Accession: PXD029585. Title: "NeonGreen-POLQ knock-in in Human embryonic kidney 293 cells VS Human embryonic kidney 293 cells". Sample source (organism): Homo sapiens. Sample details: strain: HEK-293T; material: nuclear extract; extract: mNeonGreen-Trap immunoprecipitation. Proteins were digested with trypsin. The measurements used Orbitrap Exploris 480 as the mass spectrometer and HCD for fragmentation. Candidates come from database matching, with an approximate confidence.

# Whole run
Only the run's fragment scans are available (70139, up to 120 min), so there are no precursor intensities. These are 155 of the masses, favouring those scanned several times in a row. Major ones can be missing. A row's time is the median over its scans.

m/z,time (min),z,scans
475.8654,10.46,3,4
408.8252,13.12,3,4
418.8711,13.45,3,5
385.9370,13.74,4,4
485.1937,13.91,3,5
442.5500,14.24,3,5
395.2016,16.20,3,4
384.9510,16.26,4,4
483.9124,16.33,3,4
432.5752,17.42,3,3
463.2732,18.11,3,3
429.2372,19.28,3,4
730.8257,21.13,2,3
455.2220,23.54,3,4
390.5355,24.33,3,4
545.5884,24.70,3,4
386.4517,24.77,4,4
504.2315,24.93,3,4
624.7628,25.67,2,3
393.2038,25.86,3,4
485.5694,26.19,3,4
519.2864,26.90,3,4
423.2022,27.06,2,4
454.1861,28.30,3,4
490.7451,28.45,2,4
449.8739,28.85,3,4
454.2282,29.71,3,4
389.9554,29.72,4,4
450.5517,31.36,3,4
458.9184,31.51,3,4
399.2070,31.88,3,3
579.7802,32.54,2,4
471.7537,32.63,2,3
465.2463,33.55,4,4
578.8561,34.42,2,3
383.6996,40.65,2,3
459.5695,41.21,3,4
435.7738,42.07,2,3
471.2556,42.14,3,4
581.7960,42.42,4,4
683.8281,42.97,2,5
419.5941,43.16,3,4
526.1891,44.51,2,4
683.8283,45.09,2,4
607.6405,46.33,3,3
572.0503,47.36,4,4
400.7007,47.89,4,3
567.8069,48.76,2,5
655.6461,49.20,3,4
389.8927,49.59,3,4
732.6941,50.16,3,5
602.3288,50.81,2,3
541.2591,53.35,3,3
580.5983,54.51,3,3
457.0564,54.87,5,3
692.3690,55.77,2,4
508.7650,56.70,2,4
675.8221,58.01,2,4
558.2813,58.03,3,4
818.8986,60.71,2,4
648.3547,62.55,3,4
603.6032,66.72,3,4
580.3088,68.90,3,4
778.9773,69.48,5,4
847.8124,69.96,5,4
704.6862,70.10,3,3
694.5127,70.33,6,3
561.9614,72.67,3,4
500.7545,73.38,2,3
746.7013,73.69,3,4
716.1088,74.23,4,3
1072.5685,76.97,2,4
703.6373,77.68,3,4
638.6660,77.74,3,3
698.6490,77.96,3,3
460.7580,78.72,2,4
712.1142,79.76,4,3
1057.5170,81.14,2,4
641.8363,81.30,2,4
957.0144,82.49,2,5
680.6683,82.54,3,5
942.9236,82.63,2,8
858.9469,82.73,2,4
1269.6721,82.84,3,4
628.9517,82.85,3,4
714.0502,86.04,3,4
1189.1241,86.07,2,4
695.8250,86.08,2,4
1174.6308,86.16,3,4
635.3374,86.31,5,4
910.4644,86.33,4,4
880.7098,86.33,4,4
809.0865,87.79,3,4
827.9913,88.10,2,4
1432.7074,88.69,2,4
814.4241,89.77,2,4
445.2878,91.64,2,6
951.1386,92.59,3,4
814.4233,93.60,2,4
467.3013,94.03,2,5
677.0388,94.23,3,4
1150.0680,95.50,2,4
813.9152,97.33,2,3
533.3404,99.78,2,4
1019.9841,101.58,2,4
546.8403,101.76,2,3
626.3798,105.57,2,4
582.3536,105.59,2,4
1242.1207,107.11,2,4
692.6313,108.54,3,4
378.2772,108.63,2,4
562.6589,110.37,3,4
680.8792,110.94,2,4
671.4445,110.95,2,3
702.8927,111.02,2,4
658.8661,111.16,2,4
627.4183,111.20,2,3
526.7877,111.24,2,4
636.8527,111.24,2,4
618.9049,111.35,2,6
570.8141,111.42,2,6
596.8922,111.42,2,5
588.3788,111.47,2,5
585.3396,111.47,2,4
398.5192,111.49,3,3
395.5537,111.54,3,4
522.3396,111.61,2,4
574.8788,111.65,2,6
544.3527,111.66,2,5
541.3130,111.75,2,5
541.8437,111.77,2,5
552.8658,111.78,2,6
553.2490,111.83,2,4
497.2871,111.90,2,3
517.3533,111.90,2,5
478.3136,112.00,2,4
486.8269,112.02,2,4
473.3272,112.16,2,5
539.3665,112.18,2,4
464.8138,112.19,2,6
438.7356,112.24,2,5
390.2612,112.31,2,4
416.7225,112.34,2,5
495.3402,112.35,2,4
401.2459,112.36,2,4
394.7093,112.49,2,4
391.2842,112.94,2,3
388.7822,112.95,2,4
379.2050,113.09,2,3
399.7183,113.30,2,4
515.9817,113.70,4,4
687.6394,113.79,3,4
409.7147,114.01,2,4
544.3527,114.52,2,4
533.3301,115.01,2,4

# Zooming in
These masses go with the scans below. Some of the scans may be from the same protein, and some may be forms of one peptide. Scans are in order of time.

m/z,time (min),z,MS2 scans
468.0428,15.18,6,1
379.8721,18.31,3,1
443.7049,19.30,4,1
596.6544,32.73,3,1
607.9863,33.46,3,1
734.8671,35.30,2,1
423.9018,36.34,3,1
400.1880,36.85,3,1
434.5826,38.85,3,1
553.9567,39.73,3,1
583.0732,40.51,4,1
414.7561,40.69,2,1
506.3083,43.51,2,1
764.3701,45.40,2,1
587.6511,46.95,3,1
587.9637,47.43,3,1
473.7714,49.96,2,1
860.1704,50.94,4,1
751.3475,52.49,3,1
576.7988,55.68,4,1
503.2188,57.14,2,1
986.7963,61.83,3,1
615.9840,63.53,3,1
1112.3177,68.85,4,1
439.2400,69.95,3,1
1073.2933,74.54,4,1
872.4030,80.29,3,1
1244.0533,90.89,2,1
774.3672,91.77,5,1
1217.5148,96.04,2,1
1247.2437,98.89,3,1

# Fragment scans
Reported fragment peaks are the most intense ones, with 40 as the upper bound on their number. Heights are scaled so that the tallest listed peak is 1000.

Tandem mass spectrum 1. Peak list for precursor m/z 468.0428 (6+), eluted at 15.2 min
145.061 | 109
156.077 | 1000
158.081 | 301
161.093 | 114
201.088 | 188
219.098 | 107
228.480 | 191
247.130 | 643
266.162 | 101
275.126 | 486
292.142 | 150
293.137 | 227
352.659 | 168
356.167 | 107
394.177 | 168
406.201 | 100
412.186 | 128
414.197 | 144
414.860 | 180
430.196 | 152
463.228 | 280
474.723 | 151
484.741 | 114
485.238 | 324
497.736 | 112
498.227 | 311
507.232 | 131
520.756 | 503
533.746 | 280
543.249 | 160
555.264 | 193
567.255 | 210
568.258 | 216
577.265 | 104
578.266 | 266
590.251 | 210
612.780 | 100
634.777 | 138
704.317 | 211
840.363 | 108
Assigned peaks: b2 145.061; y7-NH3(2+) 356.167; y4 406.201; y5 463.228; y9(2+) 474.723; y10(2+) 543.249
Proposed peptide: SGQSSRGERHGSSSGSSSHYGQHGSGSR (60%)
Protein: Hornerin (HRNR, Q86YZ3), a common contaminant, if the peptide is right

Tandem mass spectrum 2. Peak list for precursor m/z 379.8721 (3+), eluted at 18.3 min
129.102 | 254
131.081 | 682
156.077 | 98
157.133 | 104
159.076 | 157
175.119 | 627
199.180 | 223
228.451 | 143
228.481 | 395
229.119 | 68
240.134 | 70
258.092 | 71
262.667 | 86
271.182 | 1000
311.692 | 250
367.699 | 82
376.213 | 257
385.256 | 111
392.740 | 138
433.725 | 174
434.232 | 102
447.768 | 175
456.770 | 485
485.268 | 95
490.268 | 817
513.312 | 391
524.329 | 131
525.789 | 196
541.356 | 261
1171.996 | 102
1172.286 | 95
Assigned peaks: a2 131.081; b2 159.076; y1 175.119; LD internal 229.119; y4(2+) 311.692; y5-NH3(2+) 367.699; y5(2+) 376.213; y6(2+) 433.725; y7(2+) 490.268; y8(2+) 525.789
Proposed peptide: SALDEYRKR (99%)
Protein: Active regulator of SIRT1 (RPS19BP1, Q86WX3)

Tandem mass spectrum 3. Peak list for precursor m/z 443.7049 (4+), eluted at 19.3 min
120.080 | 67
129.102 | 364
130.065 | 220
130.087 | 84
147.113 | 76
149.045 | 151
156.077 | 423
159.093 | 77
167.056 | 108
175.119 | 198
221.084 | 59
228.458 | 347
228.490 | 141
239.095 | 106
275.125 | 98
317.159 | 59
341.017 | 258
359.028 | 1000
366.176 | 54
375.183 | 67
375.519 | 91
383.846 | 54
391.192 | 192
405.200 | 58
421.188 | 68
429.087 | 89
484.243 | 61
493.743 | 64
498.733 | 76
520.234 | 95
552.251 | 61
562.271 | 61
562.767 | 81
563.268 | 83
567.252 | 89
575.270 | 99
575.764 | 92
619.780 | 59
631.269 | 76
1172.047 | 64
Assigned peaks: Imm-W 159.093; y1 175.119; y3 391.192; b6(2+) 405.200; y4 520.234; b4 552.251; b8(2+) 562.767; b8(2+) isotope 563.268; y5-NH3 631.269
Proposed peptide: ERHEKEWEQESER (99%)
Protein: PHD finger protein 3 (PHF3, Q92576)

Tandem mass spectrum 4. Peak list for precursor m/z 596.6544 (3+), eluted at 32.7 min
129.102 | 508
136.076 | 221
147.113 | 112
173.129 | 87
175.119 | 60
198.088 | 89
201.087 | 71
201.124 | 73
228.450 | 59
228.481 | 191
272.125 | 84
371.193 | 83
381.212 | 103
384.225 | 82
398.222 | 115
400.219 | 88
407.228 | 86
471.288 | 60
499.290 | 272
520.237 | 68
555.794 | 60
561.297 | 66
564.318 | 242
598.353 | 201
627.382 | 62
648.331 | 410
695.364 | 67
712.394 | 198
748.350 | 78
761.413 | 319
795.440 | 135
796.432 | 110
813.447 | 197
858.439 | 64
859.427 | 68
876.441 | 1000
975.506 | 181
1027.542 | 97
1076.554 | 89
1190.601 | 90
Assigned peaks: y1-H2O 129.102; y1 147.113; TV-CO internal 173.129; AE internal 201.087; TV internal 201.124; AEA internal 272.125; AEAV internal 371.193; y6(2+) 381.212; AVVN internal 384.225; b8-H2O(2+) 398.222; b4 400.219; b8(2+) 407.228; b5 499.290; y4 561.297; b6 598.353; y5 648.331; b7-NH3 695.364; b7 712.394; y6 761.413; b8-H2O 795.440; b8 813.447; y7-H2O 858.439; y7-NH3 859.427; y7 876.441; y8 975.506; b10 1027.542; y9 1076.554; y10 1190.601
Proposed peptide: KAEAVVNTVDISEREK (99%)
Protein: pre-rRNA 2'-O-ribose RNA methyltransferase FTSJ3 (FTSJ3, Q8IY81)

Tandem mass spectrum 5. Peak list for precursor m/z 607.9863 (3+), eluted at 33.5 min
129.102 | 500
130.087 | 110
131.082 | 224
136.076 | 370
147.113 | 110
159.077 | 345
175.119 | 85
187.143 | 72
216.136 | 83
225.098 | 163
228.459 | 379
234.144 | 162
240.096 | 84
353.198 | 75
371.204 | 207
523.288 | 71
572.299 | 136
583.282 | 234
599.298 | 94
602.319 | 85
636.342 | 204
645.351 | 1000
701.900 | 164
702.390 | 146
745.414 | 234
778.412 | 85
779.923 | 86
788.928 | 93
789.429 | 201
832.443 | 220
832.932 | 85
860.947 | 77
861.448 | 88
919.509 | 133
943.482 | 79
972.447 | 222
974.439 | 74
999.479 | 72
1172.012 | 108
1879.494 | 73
Assigned peaks: y1-H2O 129.102; y1-NH3 130.087; a2 131.082; y1 147.113; b2 159.077; y2-H2O 216.136; HS internal 225.098; y2 234.144; y3-H2O 353.198; y3 371.204; y5 583.282; prec-NH3(3+) 602.319; y12-H2O(2+) 636.342; y12(2+) 645.351; y13(2+) 701.900; y14(2+) 745.414; y7-NH3 778.412; y15-H2O(2+) 779.923; y15(2+) 788.928; y16(2+) 832.443; y17(2+) 860.947; y17(2+) isotope 861.448
Proposed peptide: TGSSSLPGRPSVIPDHSK (99%)
Protein: Ubiquitin carboxyl-terminal hydrolase 36 (USP36, Q9P275)

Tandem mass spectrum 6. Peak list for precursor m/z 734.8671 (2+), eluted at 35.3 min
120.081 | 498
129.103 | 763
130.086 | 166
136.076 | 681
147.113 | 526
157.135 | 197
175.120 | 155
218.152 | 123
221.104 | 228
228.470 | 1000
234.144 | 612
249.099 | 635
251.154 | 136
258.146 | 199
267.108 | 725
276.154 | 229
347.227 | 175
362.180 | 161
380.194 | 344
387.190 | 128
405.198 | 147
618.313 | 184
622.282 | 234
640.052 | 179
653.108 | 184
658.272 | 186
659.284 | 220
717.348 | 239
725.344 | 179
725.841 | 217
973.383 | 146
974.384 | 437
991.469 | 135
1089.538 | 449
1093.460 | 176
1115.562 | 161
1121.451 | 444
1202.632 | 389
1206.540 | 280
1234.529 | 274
Assigned peaks: y1-H2O 129.103; y1-NH3 130.086; y1 147.113; b2-H2O 249.099; y2-H2O 258.146; b2 267.108; y2 276.154; b3-H2O 362.180; b3 380.194; y3-H2O 387.190; y3 405.198; y5 618.313; y9 1089.538; y10 1202.632
Proposed peptide: EHLTEQINVEEK (99%)
Protein: PHD finger protein 3 (PHF3, Q92576)

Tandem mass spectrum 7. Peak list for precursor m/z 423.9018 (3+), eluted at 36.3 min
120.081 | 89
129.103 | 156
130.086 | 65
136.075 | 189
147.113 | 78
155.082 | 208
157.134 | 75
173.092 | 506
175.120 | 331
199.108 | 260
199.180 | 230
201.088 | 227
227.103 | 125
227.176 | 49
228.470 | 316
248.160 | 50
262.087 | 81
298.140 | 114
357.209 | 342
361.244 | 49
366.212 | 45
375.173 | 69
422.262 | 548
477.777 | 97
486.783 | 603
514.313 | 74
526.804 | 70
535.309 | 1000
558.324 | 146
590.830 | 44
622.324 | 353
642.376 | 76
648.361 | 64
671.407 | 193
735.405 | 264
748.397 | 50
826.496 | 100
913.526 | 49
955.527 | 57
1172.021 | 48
Assigned peaks: a2 173.092; y1 175.120; EP-CO internal 199.108; b2 201.088; EP internal 227.103; b3 298.140; y9(3+) 357.209; y7(2+) 422.262; y8-H2O(2+) 477.777; y8(2+) 486.783; y4-NH3 514.313; y9(2+) 535.309; y10-H2O(2+) 590.830; y5-NH3 642.376; y7-NH3 826.496; y8-NH3 955.527
Proposed peptide: AEPEALQSLRR (90%)
Protein: MSL complex subunit 3 (MSL3, Q8N5Y2)

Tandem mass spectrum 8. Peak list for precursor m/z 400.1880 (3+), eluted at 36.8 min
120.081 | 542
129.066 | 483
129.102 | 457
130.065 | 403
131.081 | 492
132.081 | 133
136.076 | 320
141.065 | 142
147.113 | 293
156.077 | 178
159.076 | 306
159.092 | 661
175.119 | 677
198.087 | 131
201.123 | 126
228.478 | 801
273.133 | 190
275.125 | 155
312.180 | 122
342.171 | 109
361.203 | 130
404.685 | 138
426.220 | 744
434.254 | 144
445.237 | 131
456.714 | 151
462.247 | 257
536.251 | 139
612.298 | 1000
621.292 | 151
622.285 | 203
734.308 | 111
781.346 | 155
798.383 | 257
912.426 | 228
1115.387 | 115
Assigned peaks: b2 129.066; AS-CO internal 131.081; AS-H2O internal 141.065; AS internal 159.076; Imm-W 159.092; y1 175.119; b3-H2O 198.087; y2 312.180; y3 426.220; y6(2+) 456.714; y4 612.298; y5-NH3 781.346; y5 798.383; y6 912.426
Proposed peptide: GASANWWNHR (99%)
Protein: Acyl-CoA 6-desaturase (FADS2, O95864)

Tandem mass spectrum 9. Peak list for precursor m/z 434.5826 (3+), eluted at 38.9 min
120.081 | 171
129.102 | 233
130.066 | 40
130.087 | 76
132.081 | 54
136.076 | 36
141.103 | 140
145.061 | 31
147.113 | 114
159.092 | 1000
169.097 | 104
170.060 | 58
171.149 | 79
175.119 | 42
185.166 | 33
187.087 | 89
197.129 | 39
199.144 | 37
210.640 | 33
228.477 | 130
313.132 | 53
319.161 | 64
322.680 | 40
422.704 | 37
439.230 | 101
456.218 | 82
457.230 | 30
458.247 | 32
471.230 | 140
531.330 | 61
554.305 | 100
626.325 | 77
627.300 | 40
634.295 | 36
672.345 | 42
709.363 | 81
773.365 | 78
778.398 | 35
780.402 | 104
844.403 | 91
Assigned peaks: y1-H2O 129.102; y1-NH3 130.087; y1 147.113; Imm-W 159.092; y4 531.330; b5 672.345
Proposed peptide: TDRWLVIDRK (90%)
Protein: Acyl-CoA 6-desaturase (FADS2, O95864)
Probable second peptide in the scan: DGWPAM(+15.99)GIHGDK (3+, m/z 433.86): y3 319.161; y4 456.218; y6 626.325; y7 773.365; y8 844.403

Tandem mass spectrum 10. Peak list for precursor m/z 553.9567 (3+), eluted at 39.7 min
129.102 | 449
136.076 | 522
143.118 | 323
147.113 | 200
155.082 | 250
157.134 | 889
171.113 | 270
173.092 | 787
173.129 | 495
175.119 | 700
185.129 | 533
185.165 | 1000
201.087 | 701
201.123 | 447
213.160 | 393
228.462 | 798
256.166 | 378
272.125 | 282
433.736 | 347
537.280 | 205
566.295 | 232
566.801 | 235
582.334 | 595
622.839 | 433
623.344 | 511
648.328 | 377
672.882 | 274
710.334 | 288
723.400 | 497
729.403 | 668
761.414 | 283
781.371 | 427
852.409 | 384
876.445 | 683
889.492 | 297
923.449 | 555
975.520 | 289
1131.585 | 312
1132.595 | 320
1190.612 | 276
Relative to scan 4, this peptide measures about 128.09 Da lighter. Shared peaks include scan 4's y1, y5, y6, y7, y8 and y10. Shifted by that mass: scan 4's b4 to 272.125 (b3 here).
Assigned peaks: y1-H2O 129.102; y1 147.113; a2 173.092; b2 201.087; b3 272.125; b6-H2O 566.295; y5 648.328; y6 761.414; y7 876.445; y8 975.520; y10 1190.612
Proposed peptide: AEAVVNTVDISEREK (99%)
Protein: pre-rRNA 2'-O-ribose RNA methyltransferase FTSJ3 (FTSJ3, Q8IY81)
Probable second peptide in the scan: ALAAAGYDVEK (2+, m/z 554.29): b2 185.129; b3 256.166; y6 710.334; y7 781.371; y8 852.409; y9 923.449

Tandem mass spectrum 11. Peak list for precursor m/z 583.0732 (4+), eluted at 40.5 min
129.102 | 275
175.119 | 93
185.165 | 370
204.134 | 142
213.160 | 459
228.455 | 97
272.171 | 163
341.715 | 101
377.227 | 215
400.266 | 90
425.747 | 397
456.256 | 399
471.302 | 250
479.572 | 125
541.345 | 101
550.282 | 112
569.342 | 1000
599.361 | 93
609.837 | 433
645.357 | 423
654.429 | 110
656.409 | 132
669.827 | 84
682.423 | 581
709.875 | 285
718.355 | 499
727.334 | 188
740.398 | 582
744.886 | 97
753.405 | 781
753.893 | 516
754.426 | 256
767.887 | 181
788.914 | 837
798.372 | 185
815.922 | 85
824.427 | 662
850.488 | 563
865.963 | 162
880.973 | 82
Assigned peaks: y1 175.119; y2 272.171; b6(2+) 341.715; y3 400.266; y8(2+) 425.747; b4 456.256; y4 471.302; a5 541.345; b5 569.342; y5 599.361; y11(2+) 609.837; y12(2+) 645.357; a6 654.429; b6 682.423; y13(2+) 709.875; b14(2+) 740.398; y14-NH3(2+) 744.886; y16-NH3(2+) 815.922; y16(2+) 824.427; y8 850.488; b17(2+) 865.963; y17(2+) 880.973
Proposed peptide: RGLELLAASEAPRDPPGQAKPR (99%)
Protein: Active regulator of SIRT1 (RPS19BP1, Q86WX3)

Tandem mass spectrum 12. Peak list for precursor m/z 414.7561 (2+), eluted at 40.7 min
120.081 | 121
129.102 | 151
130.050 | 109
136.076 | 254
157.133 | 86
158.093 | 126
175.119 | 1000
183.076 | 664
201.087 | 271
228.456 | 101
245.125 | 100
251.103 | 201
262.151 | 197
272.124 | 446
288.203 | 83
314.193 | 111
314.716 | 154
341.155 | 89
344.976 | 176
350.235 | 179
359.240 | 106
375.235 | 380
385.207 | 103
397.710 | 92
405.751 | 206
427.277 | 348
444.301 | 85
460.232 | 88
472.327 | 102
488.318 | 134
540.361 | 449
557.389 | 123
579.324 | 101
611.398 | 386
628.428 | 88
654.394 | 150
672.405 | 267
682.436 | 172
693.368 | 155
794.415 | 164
Assigned peaks: b1 130.050; y1-NH3 158.093; y1 175.119; b2-H2O 183.076; b2 201.087; b3 272.124; y2-NH3 314.193; y5(2+) 314.716; y6(2+) 350.235; b4 385.207; prec-H2O(2+) 405.751; y3-NH3 427.277; y3 444.301; y4-NH3 540.361; y4 557.389; y5-NH3 611.398; y5 628.428; b6 654.394; y6-NH3 682.436
Proposed peptide: (+42.01)-SAALLRR (99%)
Protein: Active regulator of SIRT1 (RPS19BP1, Q86WX3)

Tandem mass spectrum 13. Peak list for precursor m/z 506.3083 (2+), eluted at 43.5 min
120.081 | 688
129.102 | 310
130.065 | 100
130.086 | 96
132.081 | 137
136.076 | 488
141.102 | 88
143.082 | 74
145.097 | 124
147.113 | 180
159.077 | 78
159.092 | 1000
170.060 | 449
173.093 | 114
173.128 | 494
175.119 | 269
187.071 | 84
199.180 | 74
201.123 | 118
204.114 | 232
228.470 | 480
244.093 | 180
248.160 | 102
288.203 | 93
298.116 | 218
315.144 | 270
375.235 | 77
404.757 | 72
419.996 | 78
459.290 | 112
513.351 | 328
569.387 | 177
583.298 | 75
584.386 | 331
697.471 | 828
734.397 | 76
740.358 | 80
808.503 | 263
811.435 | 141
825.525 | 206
Assigned peaks: y1-H2O 129.102; y1-NH3 130.086; y1 147.113; Imm-W 159.092; b2-NH3 298.116; b2 315.144; y7-NH3(2+) 404.757; y4 513.351; y5 584.386; y6 697.471; y7-NH3 808.503; y7 825.525
Proposed peptide: WQLAPLRK (95%)
Protein: PHD finger protein 3 (PHF3, Q92576)

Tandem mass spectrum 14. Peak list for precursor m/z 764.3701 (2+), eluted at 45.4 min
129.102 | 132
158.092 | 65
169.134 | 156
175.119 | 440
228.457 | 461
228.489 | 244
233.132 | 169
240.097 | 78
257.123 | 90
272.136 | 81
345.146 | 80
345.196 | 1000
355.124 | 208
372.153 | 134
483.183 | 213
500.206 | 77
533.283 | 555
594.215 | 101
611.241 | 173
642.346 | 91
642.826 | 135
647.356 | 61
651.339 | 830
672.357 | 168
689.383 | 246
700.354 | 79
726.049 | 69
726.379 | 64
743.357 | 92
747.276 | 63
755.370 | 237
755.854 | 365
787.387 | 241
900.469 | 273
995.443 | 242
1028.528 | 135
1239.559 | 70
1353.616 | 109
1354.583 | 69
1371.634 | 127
Assigned peaks: y1-NH3 158.092; y1 175.119; QQ internal 257.123; y2-NH3 272.136; b3 355.124; DQQ internal 372.153; b4 483.183; DQQQ internal 500.206; y4 533.283; b5-NH3 594.215; b5 611.241; y10-NH3(2+) 642.826; y10(2+) 651.339; y5-NH3 672.357; y5 689.383; prec-H2O(2+) 755.370; prec-NH3(2+) 755.854; y6-NH3 787.387; y7-NH3 900.469; y8-NH3 1028.528; b11 1353.616
Proposed peptide: (-17.03)-QDQQQLDRPFNR (99%)
Protein: PHD finger protein 3 (PHF3, Q92576)

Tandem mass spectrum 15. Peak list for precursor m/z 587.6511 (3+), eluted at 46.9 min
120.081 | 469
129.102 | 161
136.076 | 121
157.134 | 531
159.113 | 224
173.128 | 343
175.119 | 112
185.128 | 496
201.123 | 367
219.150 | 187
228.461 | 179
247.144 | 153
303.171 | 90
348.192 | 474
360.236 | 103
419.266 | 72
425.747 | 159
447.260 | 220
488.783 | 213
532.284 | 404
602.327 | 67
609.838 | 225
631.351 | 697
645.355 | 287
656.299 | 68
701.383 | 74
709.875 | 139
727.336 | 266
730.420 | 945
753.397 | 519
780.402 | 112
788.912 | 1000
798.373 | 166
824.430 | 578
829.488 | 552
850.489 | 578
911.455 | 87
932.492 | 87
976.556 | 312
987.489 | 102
Relative to scan 11, the neutral mass is about 568.33 Da lighter. The peaks in common include that scan's y1, y8, y8(2+), y11(2+), y12(2+), y13(2+) and y16(2+).
Assigned peaks: a2 157.134; y1 175.119; b2 185.128; y8(2+) 425.747; y11(2+) 609.838; y12(2+) 645.355; y13(2+) 709.875; y14(2+) 753.397; y15-NH3(2+) 780.402; y15(2+) 788.912; y16(2+) 824.430; y8 850.489; b9 911.455
Proposed peptide: LAASEAPRDPPGQAKPR (99%)
Protein: Active regulator of SIRT1 (RPS19BP1, Q86WX3)

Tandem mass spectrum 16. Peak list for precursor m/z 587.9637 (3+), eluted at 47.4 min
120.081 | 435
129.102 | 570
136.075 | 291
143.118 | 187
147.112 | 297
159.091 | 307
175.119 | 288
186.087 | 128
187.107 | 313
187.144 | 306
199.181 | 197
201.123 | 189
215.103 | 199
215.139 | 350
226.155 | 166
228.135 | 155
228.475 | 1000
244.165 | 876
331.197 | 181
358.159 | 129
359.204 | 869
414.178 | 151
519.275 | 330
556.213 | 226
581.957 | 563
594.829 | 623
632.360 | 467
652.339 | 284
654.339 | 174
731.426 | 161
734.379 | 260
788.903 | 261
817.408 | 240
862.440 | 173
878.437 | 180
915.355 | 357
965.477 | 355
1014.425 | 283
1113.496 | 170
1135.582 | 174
Assigned peaks: y1-H2O 129.102; y1 147.112; Imm-W 159.091; b2 186.087; DV-CO internal 187.107; LS internal 201.123; DV internal 215.103; y2-H2O 226.155; y2 244.165; y3 331.197; y5 519.275; b5-H2O 556.213; prec-H2O(3+) 581.957; y11(2+) 594.829; y6 632.360; y12(2+) 652.339; y7 731.426; y14(2+) 788.903; y15(2+) 817.408; b8-NH3 915.355; b9-NH3 1014.425; b10-NH3 1113.496
Proposed peptide: QGSWDSRDVVLSTSPK (99%)
Protein: Ubiquitin carboxyl-terminal hydrolase 36 (USP36, Q9P275)

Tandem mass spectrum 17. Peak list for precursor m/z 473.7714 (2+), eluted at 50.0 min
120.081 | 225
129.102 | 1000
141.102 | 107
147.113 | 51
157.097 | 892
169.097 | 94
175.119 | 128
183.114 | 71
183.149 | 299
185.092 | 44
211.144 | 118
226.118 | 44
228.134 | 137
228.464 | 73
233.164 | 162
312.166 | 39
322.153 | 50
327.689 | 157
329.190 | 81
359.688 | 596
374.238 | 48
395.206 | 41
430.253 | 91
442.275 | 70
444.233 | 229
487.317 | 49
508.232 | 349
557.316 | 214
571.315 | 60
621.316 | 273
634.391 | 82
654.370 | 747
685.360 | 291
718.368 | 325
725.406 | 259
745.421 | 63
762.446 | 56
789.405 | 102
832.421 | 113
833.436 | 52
Assigned peaks: Imm-F 120.081; y1-H2O 129.102; y1 147.113; a2 157.097; b2 185.092; y3 374.238; y7(2+) 430.253; y4 487.317; y5 634.391; y6-NH3 745.421; y6 762.446
Proposed peptide: SPQFINLK (99%)
Protein: PHD finger protein 3 (PHF3, Q92576)

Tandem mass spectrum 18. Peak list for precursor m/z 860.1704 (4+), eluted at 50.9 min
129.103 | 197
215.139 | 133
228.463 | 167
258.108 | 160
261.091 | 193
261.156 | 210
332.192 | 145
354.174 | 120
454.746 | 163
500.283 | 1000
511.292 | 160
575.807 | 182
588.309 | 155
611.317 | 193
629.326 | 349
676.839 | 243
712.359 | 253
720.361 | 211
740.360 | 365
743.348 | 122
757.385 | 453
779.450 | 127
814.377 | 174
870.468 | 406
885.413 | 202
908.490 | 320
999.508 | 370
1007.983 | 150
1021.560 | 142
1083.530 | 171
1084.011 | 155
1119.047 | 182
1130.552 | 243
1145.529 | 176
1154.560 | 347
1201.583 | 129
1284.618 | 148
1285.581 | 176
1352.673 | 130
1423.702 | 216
Assigned peaks: y1-H2O 129.103; b2 215.139; EQ internal 258.108; ME internal 261.091; y2 261.156; y3 332.192; b8(2+) 454.746; y5 500.283; b9(2+) 511.292; b10(2+) 575.807; y6-H2O 611.317; y6 629.326; b12(2+) 676.839; b13(2+) 712.359; y7-NH3 740.360; y7 757.385; b7 779.450; y8 870.468; b8 908.490; y9 999.508; y18(2+) 1007.983; b9 1021.560; b19(2+) 1083.530; b20(2+) 1119.047; y10 1130.552; b21(2+) 1154.560; y11 1201.583; b12 1352.673; b13 1423.702
Proposed peptide: ITHKGEIEIESDAPMKEQEAAMEIQEPAANK (99%)
Protein: PHD finger protein 3 (PHF3, Q92576)

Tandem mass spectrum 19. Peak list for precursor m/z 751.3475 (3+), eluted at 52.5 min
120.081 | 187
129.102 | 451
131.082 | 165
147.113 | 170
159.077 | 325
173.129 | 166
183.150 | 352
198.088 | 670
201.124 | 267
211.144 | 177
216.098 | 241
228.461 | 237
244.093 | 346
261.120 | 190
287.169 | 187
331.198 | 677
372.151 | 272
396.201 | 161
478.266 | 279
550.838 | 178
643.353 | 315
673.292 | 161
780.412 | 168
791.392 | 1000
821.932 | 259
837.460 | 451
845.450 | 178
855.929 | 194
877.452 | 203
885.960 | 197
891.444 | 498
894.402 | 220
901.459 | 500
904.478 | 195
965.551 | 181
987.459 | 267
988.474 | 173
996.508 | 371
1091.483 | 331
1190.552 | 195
Assigned peaks: Imm-F 120.081; y1-H2O 129.102; y1 147.113; b3-H2O 198.088; b3 216.098; y3 331.198; y7(2+) 396.201; y4 478.266; y7 791.392; y8 894.402; b10 987.459; y10-H2O 1091.483
Proposed peptide: GSAVATSHFEVGNTCPSEFPSK (90%)
Protein: PHD finger protein 3 (PHF3, Q92576)

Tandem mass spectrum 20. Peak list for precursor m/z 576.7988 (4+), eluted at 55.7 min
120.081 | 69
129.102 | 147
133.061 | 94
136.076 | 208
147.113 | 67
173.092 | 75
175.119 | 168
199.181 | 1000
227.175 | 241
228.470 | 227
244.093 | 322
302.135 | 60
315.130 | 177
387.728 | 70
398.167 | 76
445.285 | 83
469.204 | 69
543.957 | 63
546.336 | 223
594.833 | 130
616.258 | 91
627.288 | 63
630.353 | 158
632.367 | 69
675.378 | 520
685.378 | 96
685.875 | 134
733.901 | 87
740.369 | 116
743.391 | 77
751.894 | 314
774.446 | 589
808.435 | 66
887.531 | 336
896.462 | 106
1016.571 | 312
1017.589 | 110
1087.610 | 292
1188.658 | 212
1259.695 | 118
Assigned peaks: y1-H2O 129.102; y1 147.113; y12(2+) 685.378; y12(2+) isotope 685.875; y13(2+) 733.901
Proposed peptide: GPRPWEDPDLLQGRNPESLK (60%)
Protein: Cytochrome c oxidase assembly protein COX16 homolog, mitochondrial (COX16, Q9P0S2), if the peptide is right

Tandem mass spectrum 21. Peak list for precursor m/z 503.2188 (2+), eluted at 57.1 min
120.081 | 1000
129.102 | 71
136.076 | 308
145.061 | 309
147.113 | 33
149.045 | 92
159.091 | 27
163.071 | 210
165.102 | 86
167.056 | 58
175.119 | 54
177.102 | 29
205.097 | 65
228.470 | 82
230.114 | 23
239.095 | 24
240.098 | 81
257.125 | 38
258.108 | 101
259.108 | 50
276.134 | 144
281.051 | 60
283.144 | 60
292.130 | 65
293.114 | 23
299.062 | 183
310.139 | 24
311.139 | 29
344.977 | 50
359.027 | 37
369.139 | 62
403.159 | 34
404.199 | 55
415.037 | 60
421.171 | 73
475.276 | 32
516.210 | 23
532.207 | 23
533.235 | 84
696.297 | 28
Assigned peaks: Imm-F 120.081; Imm-Y 136.076; y2-H2O 145.061; y2 163.071; FG-CO internal 177.102; FG internal 205.097; QE-CO internal 230.114; QE-H2O internal 240.098; QQ internal 257.125; QE internal 258.108; b2-NH3 259.108; b2 276.134; YF-CO internal 283.144; y3-H2O 292.130; EY internal 293.114; y3 310.139; YF internal 311.139; QEY-H2O internal 403.159; QEY internal 421.171; b4-NH3 516.210; b4 533.235; b5 696.297
Proposed peptide: FQQEYFGS (99%)
Protein: Active regulator of SIRT1 (RPS19BP1, Q86WX3)

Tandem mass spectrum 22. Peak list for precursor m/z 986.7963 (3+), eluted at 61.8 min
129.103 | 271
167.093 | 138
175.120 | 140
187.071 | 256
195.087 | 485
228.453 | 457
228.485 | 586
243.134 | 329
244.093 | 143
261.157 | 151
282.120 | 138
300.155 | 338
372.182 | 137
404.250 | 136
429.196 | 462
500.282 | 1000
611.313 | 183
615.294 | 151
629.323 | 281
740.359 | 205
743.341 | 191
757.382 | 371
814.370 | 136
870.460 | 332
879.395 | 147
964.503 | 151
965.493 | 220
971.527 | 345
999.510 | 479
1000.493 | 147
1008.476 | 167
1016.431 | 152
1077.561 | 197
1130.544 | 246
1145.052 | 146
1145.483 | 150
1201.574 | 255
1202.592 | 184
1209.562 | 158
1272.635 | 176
Compared with scan 18, this peptide measures about 479.29 Da lighter. Shared peaks include that scan's y2, y5, y6, y7, y8, y9, y10 and y11. Moved by the same mass, divided by the ion's charge: scan 18's b7 to 300.155 (b3 here), b8 to 429.196 (b4 here), b20(2+) to 879.395 (b16(2+) here).
Assigned peaks: y1-H2O 129.103; b2 187.071; EI internal 243.134; y2 261.157; b3 300.155; b4 429.196; y5 500.282; y6-H2O 611.313; y6 629.323; PMKEQE internal 743.341; y7 757.382; y8 870.460; b16(2+) 879.395; y9 999.510; y10 1130.544; y11 1201.574; y12 1272.635
Proposed peptide: GEIEIESDAPMKEQEAAMEIQEPAANK (90%)
Protein: PHD finger protein 3 (PHF3, Q92576)

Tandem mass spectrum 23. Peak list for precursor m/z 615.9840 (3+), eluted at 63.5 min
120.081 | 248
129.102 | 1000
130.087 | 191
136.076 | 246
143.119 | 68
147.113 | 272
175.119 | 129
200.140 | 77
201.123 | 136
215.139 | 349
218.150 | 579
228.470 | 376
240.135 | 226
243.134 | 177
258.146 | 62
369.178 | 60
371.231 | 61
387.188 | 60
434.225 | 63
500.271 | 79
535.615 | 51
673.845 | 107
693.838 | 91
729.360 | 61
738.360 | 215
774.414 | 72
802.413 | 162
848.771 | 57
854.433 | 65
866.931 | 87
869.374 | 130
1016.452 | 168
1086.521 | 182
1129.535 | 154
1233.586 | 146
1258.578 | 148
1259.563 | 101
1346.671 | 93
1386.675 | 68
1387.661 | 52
Assigned peaks: Imm-F 120.081; y1-H2O 129.102; y1-NH3 130.087; y1 147.113; y2-H2O 200.140; y2-NH3 201.123; a2 215.139; y2 218.150; EK-H2O internal 240.135; b2 243.134; EK internal 258.146; EKE-H2O internal 369.178; b3 371.231; EKE internal 387.188; y4 434.225; b4 500.271; y11(2+) 673.845; y12-H2O(2+) 729.360; y12(2+) 738.360; y13(2+) 802.413; y14(2+) 866.931; y9 1086.521; y10 1233.586; y11 1346.671
Proposed peptide: IEKELFSFFRDTDAK (99%)
Protein: PHD finger protein 3 (PHF3, Q92576)

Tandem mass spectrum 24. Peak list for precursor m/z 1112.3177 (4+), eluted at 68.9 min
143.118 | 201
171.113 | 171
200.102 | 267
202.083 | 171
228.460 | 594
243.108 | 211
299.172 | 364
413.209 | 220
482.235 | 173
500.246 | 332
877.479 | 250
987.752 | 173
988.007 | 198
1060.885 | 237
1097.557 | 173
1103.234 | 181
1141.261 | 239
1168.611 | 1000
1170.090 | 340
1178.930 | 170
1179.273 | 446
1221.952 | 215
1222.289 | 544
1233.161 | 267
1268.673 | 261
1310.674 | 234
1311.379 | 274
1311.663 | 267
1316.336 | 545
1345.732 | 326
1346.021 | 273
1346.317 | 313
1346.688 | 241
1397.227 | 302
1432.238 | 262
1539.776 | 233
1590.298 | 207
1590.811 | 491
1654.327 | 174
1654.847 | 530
Assigned peaks: a2 143.118; b2 171.113; AQ internal 200.102; NS internal 202.083; QN internal 243.108; b3 299.172; b4 413.209; b5-H2O 482.235; b5 500.246; y14(2+) 877.479; y28(3+) 1103.234; y19(2+) 1168.611; y30(3+) 1178.930; y30(3+) isotope 1179.273; y31(3+) 1221.952; y31(3+) isotope 1222.289; y10 1268.673; y34(3+) 1316.336; y24(2+) 1432.238; y26(2+) 1539.776; y27(2+) 1590.298; y27(2+) isotope 1590.811; y28(2+) 1654.327
Proposed peptide: VAQNSPSVENIQTSQAEQAKPLQEDILMQNIETVHPFRR (90%)
Protein: PHD finger protein 3 (PHF3, Q92576)

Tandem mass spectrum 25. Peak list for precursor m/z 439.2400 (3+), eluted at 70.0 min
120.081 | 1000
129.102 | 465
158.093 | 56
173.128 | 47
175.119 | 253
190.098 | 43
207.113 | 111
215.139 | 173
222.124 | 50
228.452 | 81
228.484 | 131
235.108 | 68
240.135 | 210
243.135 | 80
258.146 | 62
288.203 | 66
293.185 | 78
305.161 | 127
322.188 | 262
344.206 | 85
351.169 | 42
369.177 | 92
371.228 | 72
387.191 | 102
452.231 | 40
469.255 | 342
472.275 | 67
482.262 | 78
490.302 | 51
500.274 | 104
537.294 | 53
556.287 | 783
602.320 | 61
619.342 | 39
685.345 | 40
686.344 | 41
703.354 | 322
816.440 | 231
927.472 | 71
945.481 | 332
Against scan 23, this peptide measures about 530.23 Da lighter. Shared peaks include scan 23's b2, b3 and b4. Shifted by that mass, divided by the ion's charge: scan 23's y9 to 556.287 (y4 here), y10 to 703.354 (y5 here), y11 to 816.440 (y6 here), y13(2+) to 537.294 (y8(2+) here).
Assigned peaks: Imm-F 120.081; y1-NH3 158.093; y1 175.119; FS-CO internal 207.113; a2 215.139; FS internal 235.108; EK-H2O internal 240.135; b2 243.135; EK internal 258.146; y2-NH3 305.161; y2 322.188; EKE-H2O internal 369.177; b3 371.228; EKE internal 387.191; y3-NH3 452.231; y3 469.255; a4 472.275; b4-H2O 482.262; b4 500.274; y8(2+) 537.294; y4 556.287; y5-H2O 685.345; y5 703.354; y6 816.440; y7-H2O 927.472; y7 945.481
Proposed peptide: IEKELFSFFR (99%)
Protein: PHD finger protein 3 (PHF3, Q92576)

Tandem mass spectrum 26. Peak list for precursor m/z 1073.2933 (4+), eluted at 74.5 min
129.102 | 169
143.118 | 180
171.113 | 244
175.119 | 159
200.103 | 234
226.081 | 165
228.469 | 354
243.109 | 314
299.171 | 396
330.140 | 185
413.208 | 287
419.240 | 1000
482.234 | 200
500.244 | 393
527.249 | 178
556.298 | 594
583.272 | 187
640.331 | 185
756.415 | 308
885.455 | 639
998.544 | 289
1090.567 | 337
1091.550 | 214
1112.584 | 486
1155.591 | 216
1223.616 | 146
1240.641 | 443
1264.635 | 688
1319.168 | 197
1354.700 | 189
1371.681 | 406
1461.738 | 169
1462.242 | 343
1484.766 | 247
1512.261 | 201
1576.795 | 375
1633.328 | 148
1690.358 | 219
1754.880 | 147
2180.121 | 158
Compared with scan 24, the neutral mass is about 156.10 Da lighter. Shared peaks include scan 24's b2, b3, b4 and b5. Shifted by that mass, divided by the ion's charge: that scan's y10 to 1112.584 (y9 here), y19(2+) to 1090.567 (y18(2+) here), y26(2+) to 1461.738 (y25(2+) here), y27(2+) to 1512.261 (y26(2+) here).
Assigned peaks: a2 143.118; b2 171.113; y1 175.119; AQ internal 200.103; QN internal 243.109; b3 299.171; QNS internal 330.140; b4 413.208; y3 419.240; b5-H2O 482.234; b5 500.244; PSVEN internal 527.249; y4 556.298; PLQED internal 583.272; PSVENI internal 640.331; y6 756.415; y7 885.455; y8 998.544; y18(2+) 1090.567; y9 1112.584; y10-NH3 1223.616; y10 1240.641; y11 1371.681; y25(2+) 1461.738; y25(2+) isotope 1462.242; y12 1484.766; y26(2+) 1512.261; y18 2180.121
Proposed peptide: VAQNSPSVENIQTSQAEQAKPLQEDILMQNIETVHPFR (90%)
Protein: PHD finger protein 3 (PHF3, Q92576)

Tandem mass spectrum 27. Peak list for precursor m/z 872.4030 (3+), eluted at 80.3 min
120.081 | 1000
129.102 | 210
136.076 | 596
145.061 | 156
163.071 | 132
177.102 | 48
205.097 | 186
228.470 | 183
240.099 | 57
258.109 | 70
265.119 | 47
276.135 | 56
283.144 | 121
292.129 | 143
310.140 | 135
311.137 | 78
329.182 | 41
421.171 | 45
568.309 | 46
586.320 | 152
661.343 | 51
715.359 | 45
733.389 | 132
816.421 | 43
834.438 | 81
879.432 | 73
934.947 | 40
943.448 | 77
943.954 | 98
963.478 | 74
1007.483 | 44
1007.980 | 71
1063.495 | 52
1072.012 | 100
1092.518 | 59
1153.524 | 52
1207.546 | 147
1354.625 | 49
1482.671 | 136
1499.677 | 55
Assigned peaks: Imm-F 120.081; Imm-Y 136.076; y2-H2O 145.061; y2 163.071; FG-CO internal 177.102; FG internal 205.097; QE-H2O internal 240.099; QE internal 258.109; FQ internal 276.135; YF-CO internal 283.144; y3-H2O 292.129; y3 310.140; YF internal 311.137; b3 329.182; QEY internal 421.171; b6-H2O 568.309; b6 586.320; b7 733.389; b8-H2O 816.421; b8 834.438; b15(2+) 879.432; b16-NH3(2+) 934.947; b16(2+) 943.448; b16(2+) isotope 943.954; b9 963.478; b17(2+) 1007.483; b17(2+) isotope 1007.980; b18-NH3(2+) 1063.495; b18(2+) 1072.012; b10 1092.518; b19(2+) 1153.524; b11 1207.546; b12 1354.625; b13 1482.671
Proposed peptide: KAEGTVFTEEDFQKFQQEYFGS (99%)
Protein: Active regulator of SIRT1 (RPS19BP1, Q86WX3)

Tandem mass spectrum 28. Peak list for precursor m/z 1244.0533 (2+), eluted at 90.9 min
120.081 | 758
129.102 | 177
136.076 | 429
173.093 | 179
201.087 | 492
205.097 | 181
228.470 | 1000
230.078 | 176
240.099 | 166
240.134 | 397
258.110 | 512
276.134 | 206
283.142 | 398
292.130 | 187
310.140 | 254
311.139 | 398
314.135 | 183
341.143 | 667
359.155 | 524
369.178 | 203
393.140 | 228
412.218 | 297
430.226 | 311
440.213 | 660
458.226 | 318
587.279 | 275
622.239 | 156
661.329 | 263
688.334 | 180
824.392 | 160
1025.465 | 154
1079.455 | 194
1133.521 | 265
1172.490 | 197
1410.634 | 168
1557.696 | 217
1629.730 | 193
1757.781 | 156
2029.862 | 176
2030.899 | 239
Against scan 27, this peptide measures about 128.10 Da lighter. Shared peaks include that scan's y3. Moved by the same mass: scan 27's b3 to 201.087 (b2 here), b6 to 458.226 (b5 here), b11 to 1079.455 (b10 here).
Assigned peaks: Imm-F 120.081; Imm-Y 136.076; a2 173.093; b2 201.087; FG internal 205.097; b3-H2O 240.099; b3 258.110; FQ internal 276.134; YF-CO internal 283.142; y3-H2O 292.130; y3 310.140; YF internal 311.139; b4-H2O 341.143; b4 359.155; a5 430.226; b5-H2O 440.213; b5 458.226; b6-H2O 587.279; b7-H2O 688.334; b10 1079.455; y9 1133.521; b14 1629.730; b15 1757.781; y16 2029.862
Proposed peptide: AEGTVFTEEDFQKFQQEYFGS (90%)
Protein: Active regulator of SIRT1 (RPS19BP1, Q86WX3)

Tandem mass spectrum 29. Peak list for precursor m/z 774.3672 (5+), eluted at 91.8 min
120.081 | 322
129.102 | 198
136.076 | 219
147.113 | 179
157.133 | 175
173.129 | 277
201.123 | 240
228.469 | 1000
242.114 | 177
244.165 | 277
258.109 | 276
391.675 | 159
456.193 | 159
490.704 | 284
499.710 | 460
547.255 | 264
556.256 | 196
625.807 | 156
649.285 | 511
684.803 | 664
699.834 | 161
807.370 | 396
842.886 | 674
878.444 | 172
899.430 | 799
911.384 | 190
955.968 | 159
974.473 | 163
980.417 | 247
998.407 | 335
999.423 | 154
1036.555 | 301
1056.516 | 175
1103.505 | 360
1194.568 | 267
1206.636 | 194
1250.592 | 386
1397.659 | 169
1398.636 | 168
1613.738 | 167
Assigned peaks: Imm-F 120.081; y1-H2O 129.102; y1 147.113; SI-CO internal 173.129; SI internal 201.123; y2 244.165; QE internal 258.109; b7(2+) 391.675; b8(2+) 456.193; b9-H2O(2+) 490.704; b9(2+) 499.710; b10-H2O(2+) 547.255; b10(2+) 556.256; y10(2+) 625.807; b12(2+) 649.285; b13(2+) 684.803; y13(2+) 807.370; y14(2+) 842.886; y15(2+) 899.430; b8 911.384; y16(2+) 955.968; y8 974.473; b9-H2O 980.417; b9 998.407; y18(2+) 1056.516; y9 1103.505; y10 1250.592; y11 1397.659; y13 1613.738
Proposed peptide: KHSDNEAESIADALSSTSNILASEFFEEEKQESPK (99%)
Protein: PHD finger protein 3 (PHF3, Q92576)

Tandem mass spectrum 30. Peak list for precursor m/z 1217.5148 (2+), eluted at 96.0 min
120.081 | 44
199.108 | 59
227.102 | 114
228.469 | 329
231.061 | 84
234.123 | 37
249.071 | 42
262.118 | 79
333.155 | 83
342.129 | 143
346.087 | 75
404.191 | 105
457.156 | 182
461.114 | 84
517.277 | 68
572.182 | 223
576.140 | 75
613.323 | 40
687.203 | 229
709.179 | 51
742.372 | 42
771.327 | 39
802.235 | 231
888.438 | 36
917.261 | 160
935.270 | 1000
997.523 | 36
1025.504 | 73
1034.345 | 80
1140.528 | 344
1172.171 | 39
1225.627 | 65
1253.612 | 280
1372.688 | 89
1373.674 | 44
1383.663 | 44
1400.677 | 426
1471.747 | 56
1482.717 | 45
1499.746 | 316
Assigned peaks: Imm-F 120.081; PE-CO internal 199.108; PE internal 227.102; y2-H2O 231.061; a2 234.123; y2 249.071; b2 262.118; b3 333.155; PED internal 342.129; y3-H2O 346.087; b4 404.191; PEDD internal 457.156; y4-H2O 461.114; b5 517.277; PEDDD internal 572.182; y5-H2O 576.140; PEDDDD internal 687.203; y6 709.179; b7-NH3 742.372; b8 888.438; y8-H2O 917.261; y8 935.270; b9 1025.504; y9 1034.345; b10 1140.528; b11 1253.612; a12 1372.688; b12-NH3 1383.663; b12 1400.677; a13 1471.747; b13-NH3 1482.717; b13 1499.746
Proposed peptide: NFAALLEEHDIFVPEDDDDDD (99%)
Protein: Essential MCU regulator, mitochondrial (SMDT1, Q9H4I9)

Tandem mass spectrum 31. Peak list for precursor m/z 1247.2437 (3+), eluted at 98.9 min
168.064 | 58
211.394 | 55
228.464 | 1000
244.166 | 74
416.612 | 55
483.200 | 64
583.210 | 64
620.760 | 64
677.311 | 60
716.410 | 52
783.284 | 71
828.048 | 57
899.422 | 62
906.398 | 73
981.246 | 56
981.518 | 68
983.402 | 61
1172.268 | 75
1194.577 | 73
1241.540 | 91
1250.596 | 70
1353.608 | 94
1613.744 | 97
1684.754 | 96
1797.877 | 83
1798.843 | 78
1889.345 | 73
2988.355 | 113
Against scan 29, the neutral mass is about 128.09 Da lighter. Shared peaks include scan 29's y2, y10, y13 and y15(2+). Moved by the same mass, divided by the ion's charge: that scan's b8 to 783.284 (b7 here), b13(2+) to 620.760 (b12(2+) here).
Assigned peaks: y2 244.166; b9-H2O(2+) 483.200; b5 583.210; b12(2+) 620.760; b13(2+) 677.311; b7 783.284; y15(2+) 899.422; b18-H2O(2+) 906.398; b9 983.402; y10 1250.596; b13 1353.608; y13 1613.744; y14 1684.754; y15 1797.877
Proposed peptide: HSDNEAESIADALSSTSNILASEFFEEEKQESPK (90%)
Protein: PHD finger protein 3 (PHF3, Q92576)

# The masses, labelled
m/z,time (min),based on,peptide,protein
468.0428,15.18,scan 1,SGQSSRGERHGSSSGSSSHYGQHGSGSR (uncertain),"HRNR, a contaminant, if the peptide is right"
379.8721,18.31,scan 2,SALDEYRKR,RPS19BP1
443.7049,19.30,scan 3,ERHEKEWEQESER,PHF3
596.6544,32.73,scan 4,KAEAVVNTVDISEREK,FTSJ3
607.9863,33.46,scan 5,TGSSSLPGRPSVIPDHSK,USP36
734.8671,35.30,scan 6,EHLTEQINVEEK,PHF3
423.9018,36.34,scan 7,AEPEALQSLRR,MSL3
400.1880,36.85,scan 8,GASANWWNHR,FADS2
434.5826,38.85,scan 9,TDRWLVIDRK,FADS2
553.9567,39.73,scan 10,AEAVVNTVDISEREK,FTSJ3
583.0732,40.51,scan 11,RGLELLAASEAPRDPPGQAKPR,RPS19BP1
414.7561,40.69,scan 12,(+42.01)-SAALLRR,RPS19BP1
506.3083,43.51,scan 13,WQLAPLRK,PHF3
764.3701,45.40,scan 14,(-17.03)-QDQQQLDRPFNR,PHF3
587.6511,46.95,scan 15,LAASEAPRDPPGQAKPR,RPS19BP1
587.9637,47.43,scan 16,QGSWDSRDVVLSTSPK,USP36
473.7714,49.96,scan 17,SPQFINLK,PHF3
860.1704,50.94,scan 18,ITHKGEIEIESDAPMKEQEAAMEIQEPAANK,PHF3
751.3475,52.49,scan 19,GSAVATSHFEVGNTCPSEFPSK,PHF3
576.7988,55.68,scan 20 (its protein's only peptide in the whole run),GPRPWEDPDLLQGRNPESLK (uncertain),"COX16, if the peptide is right (rests on one peptide)"
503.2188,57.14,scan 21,FQQEYFGS,RPS19BP1
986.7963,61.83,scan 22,GEIEIESDAPMKEQEAAMEIQEPAANK,PHF3
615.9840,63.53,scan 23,IEKELFSFFRDTDAK,PHF3
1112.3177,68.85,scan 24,VAQNSPSVENIQTSQAEQAKPLQEDILMQNIETVHPFRR,PHF3
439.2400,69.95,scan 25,IEKELFSFFR,PHF3
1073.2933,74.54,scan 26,VAQNSPSVENIQTSQAEQAKPLQEDILMQNIETVHPFR,PHF3
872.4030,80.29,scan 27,KAEGTVFTEEDFQKFQQEYFGS,RPS19BP1
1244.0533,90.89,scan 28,AEGTVFTEEDFQKFQQEYFGS,RPS19BP1
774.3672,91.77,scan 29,KHSDNEAESIADALSSTSNILASEFFEEEKQESPK,PHF3
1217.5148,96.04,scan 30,NFAALLEEHDIFVPEDDDDDD,SMDT1
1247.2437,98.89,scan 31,HSDNEAESIADALSSTSNILASEFFEEEKQESPK,PHF3

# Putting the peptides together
- Scans 2, 11, 12, 15, 21, 27 and 28: 7 peptides of Active regulator of SIRT1 (RPS19BP1, Q86WX3). These scans cover residues 2-29, 58-66 and 115-136 of its 136 residues.
- Scans 3, 6, 13, 14, 17, 18, 19, 22, 23, 24, 25, 26, 29 and 31: 14 peptides of PHD finger protein 3 (PHF3, Q92576). These scans cover residues 851-858, 962-976, 1053-1083, 1146-1180, 1642-1649, 1689-1700, 1718-1778, 1904-1915 and 1933-1945 of its 2039 residues.
- Scans 4 and 10: 2 peptides of pre-rRNA 2'-O-ribose RNA methyltransferase FTSJ3 (FTSJ3, Q8IY81). These scans cover residues 763-778 of its 847 residues.
- Scans 5 and 16: 2 peptides of Ubiquitin carboxyl-terminal hydrolase 36 (USP36, Q9P275). These scans cover residues 437-454 and 569-584 of its 1123 residues.
- Scans 8 and 9: 2 peptides of Acyl-CoA 6-desaturase (FADS2, O95864). These scans cover residues 33-42 and 207-216 of its 444 residues.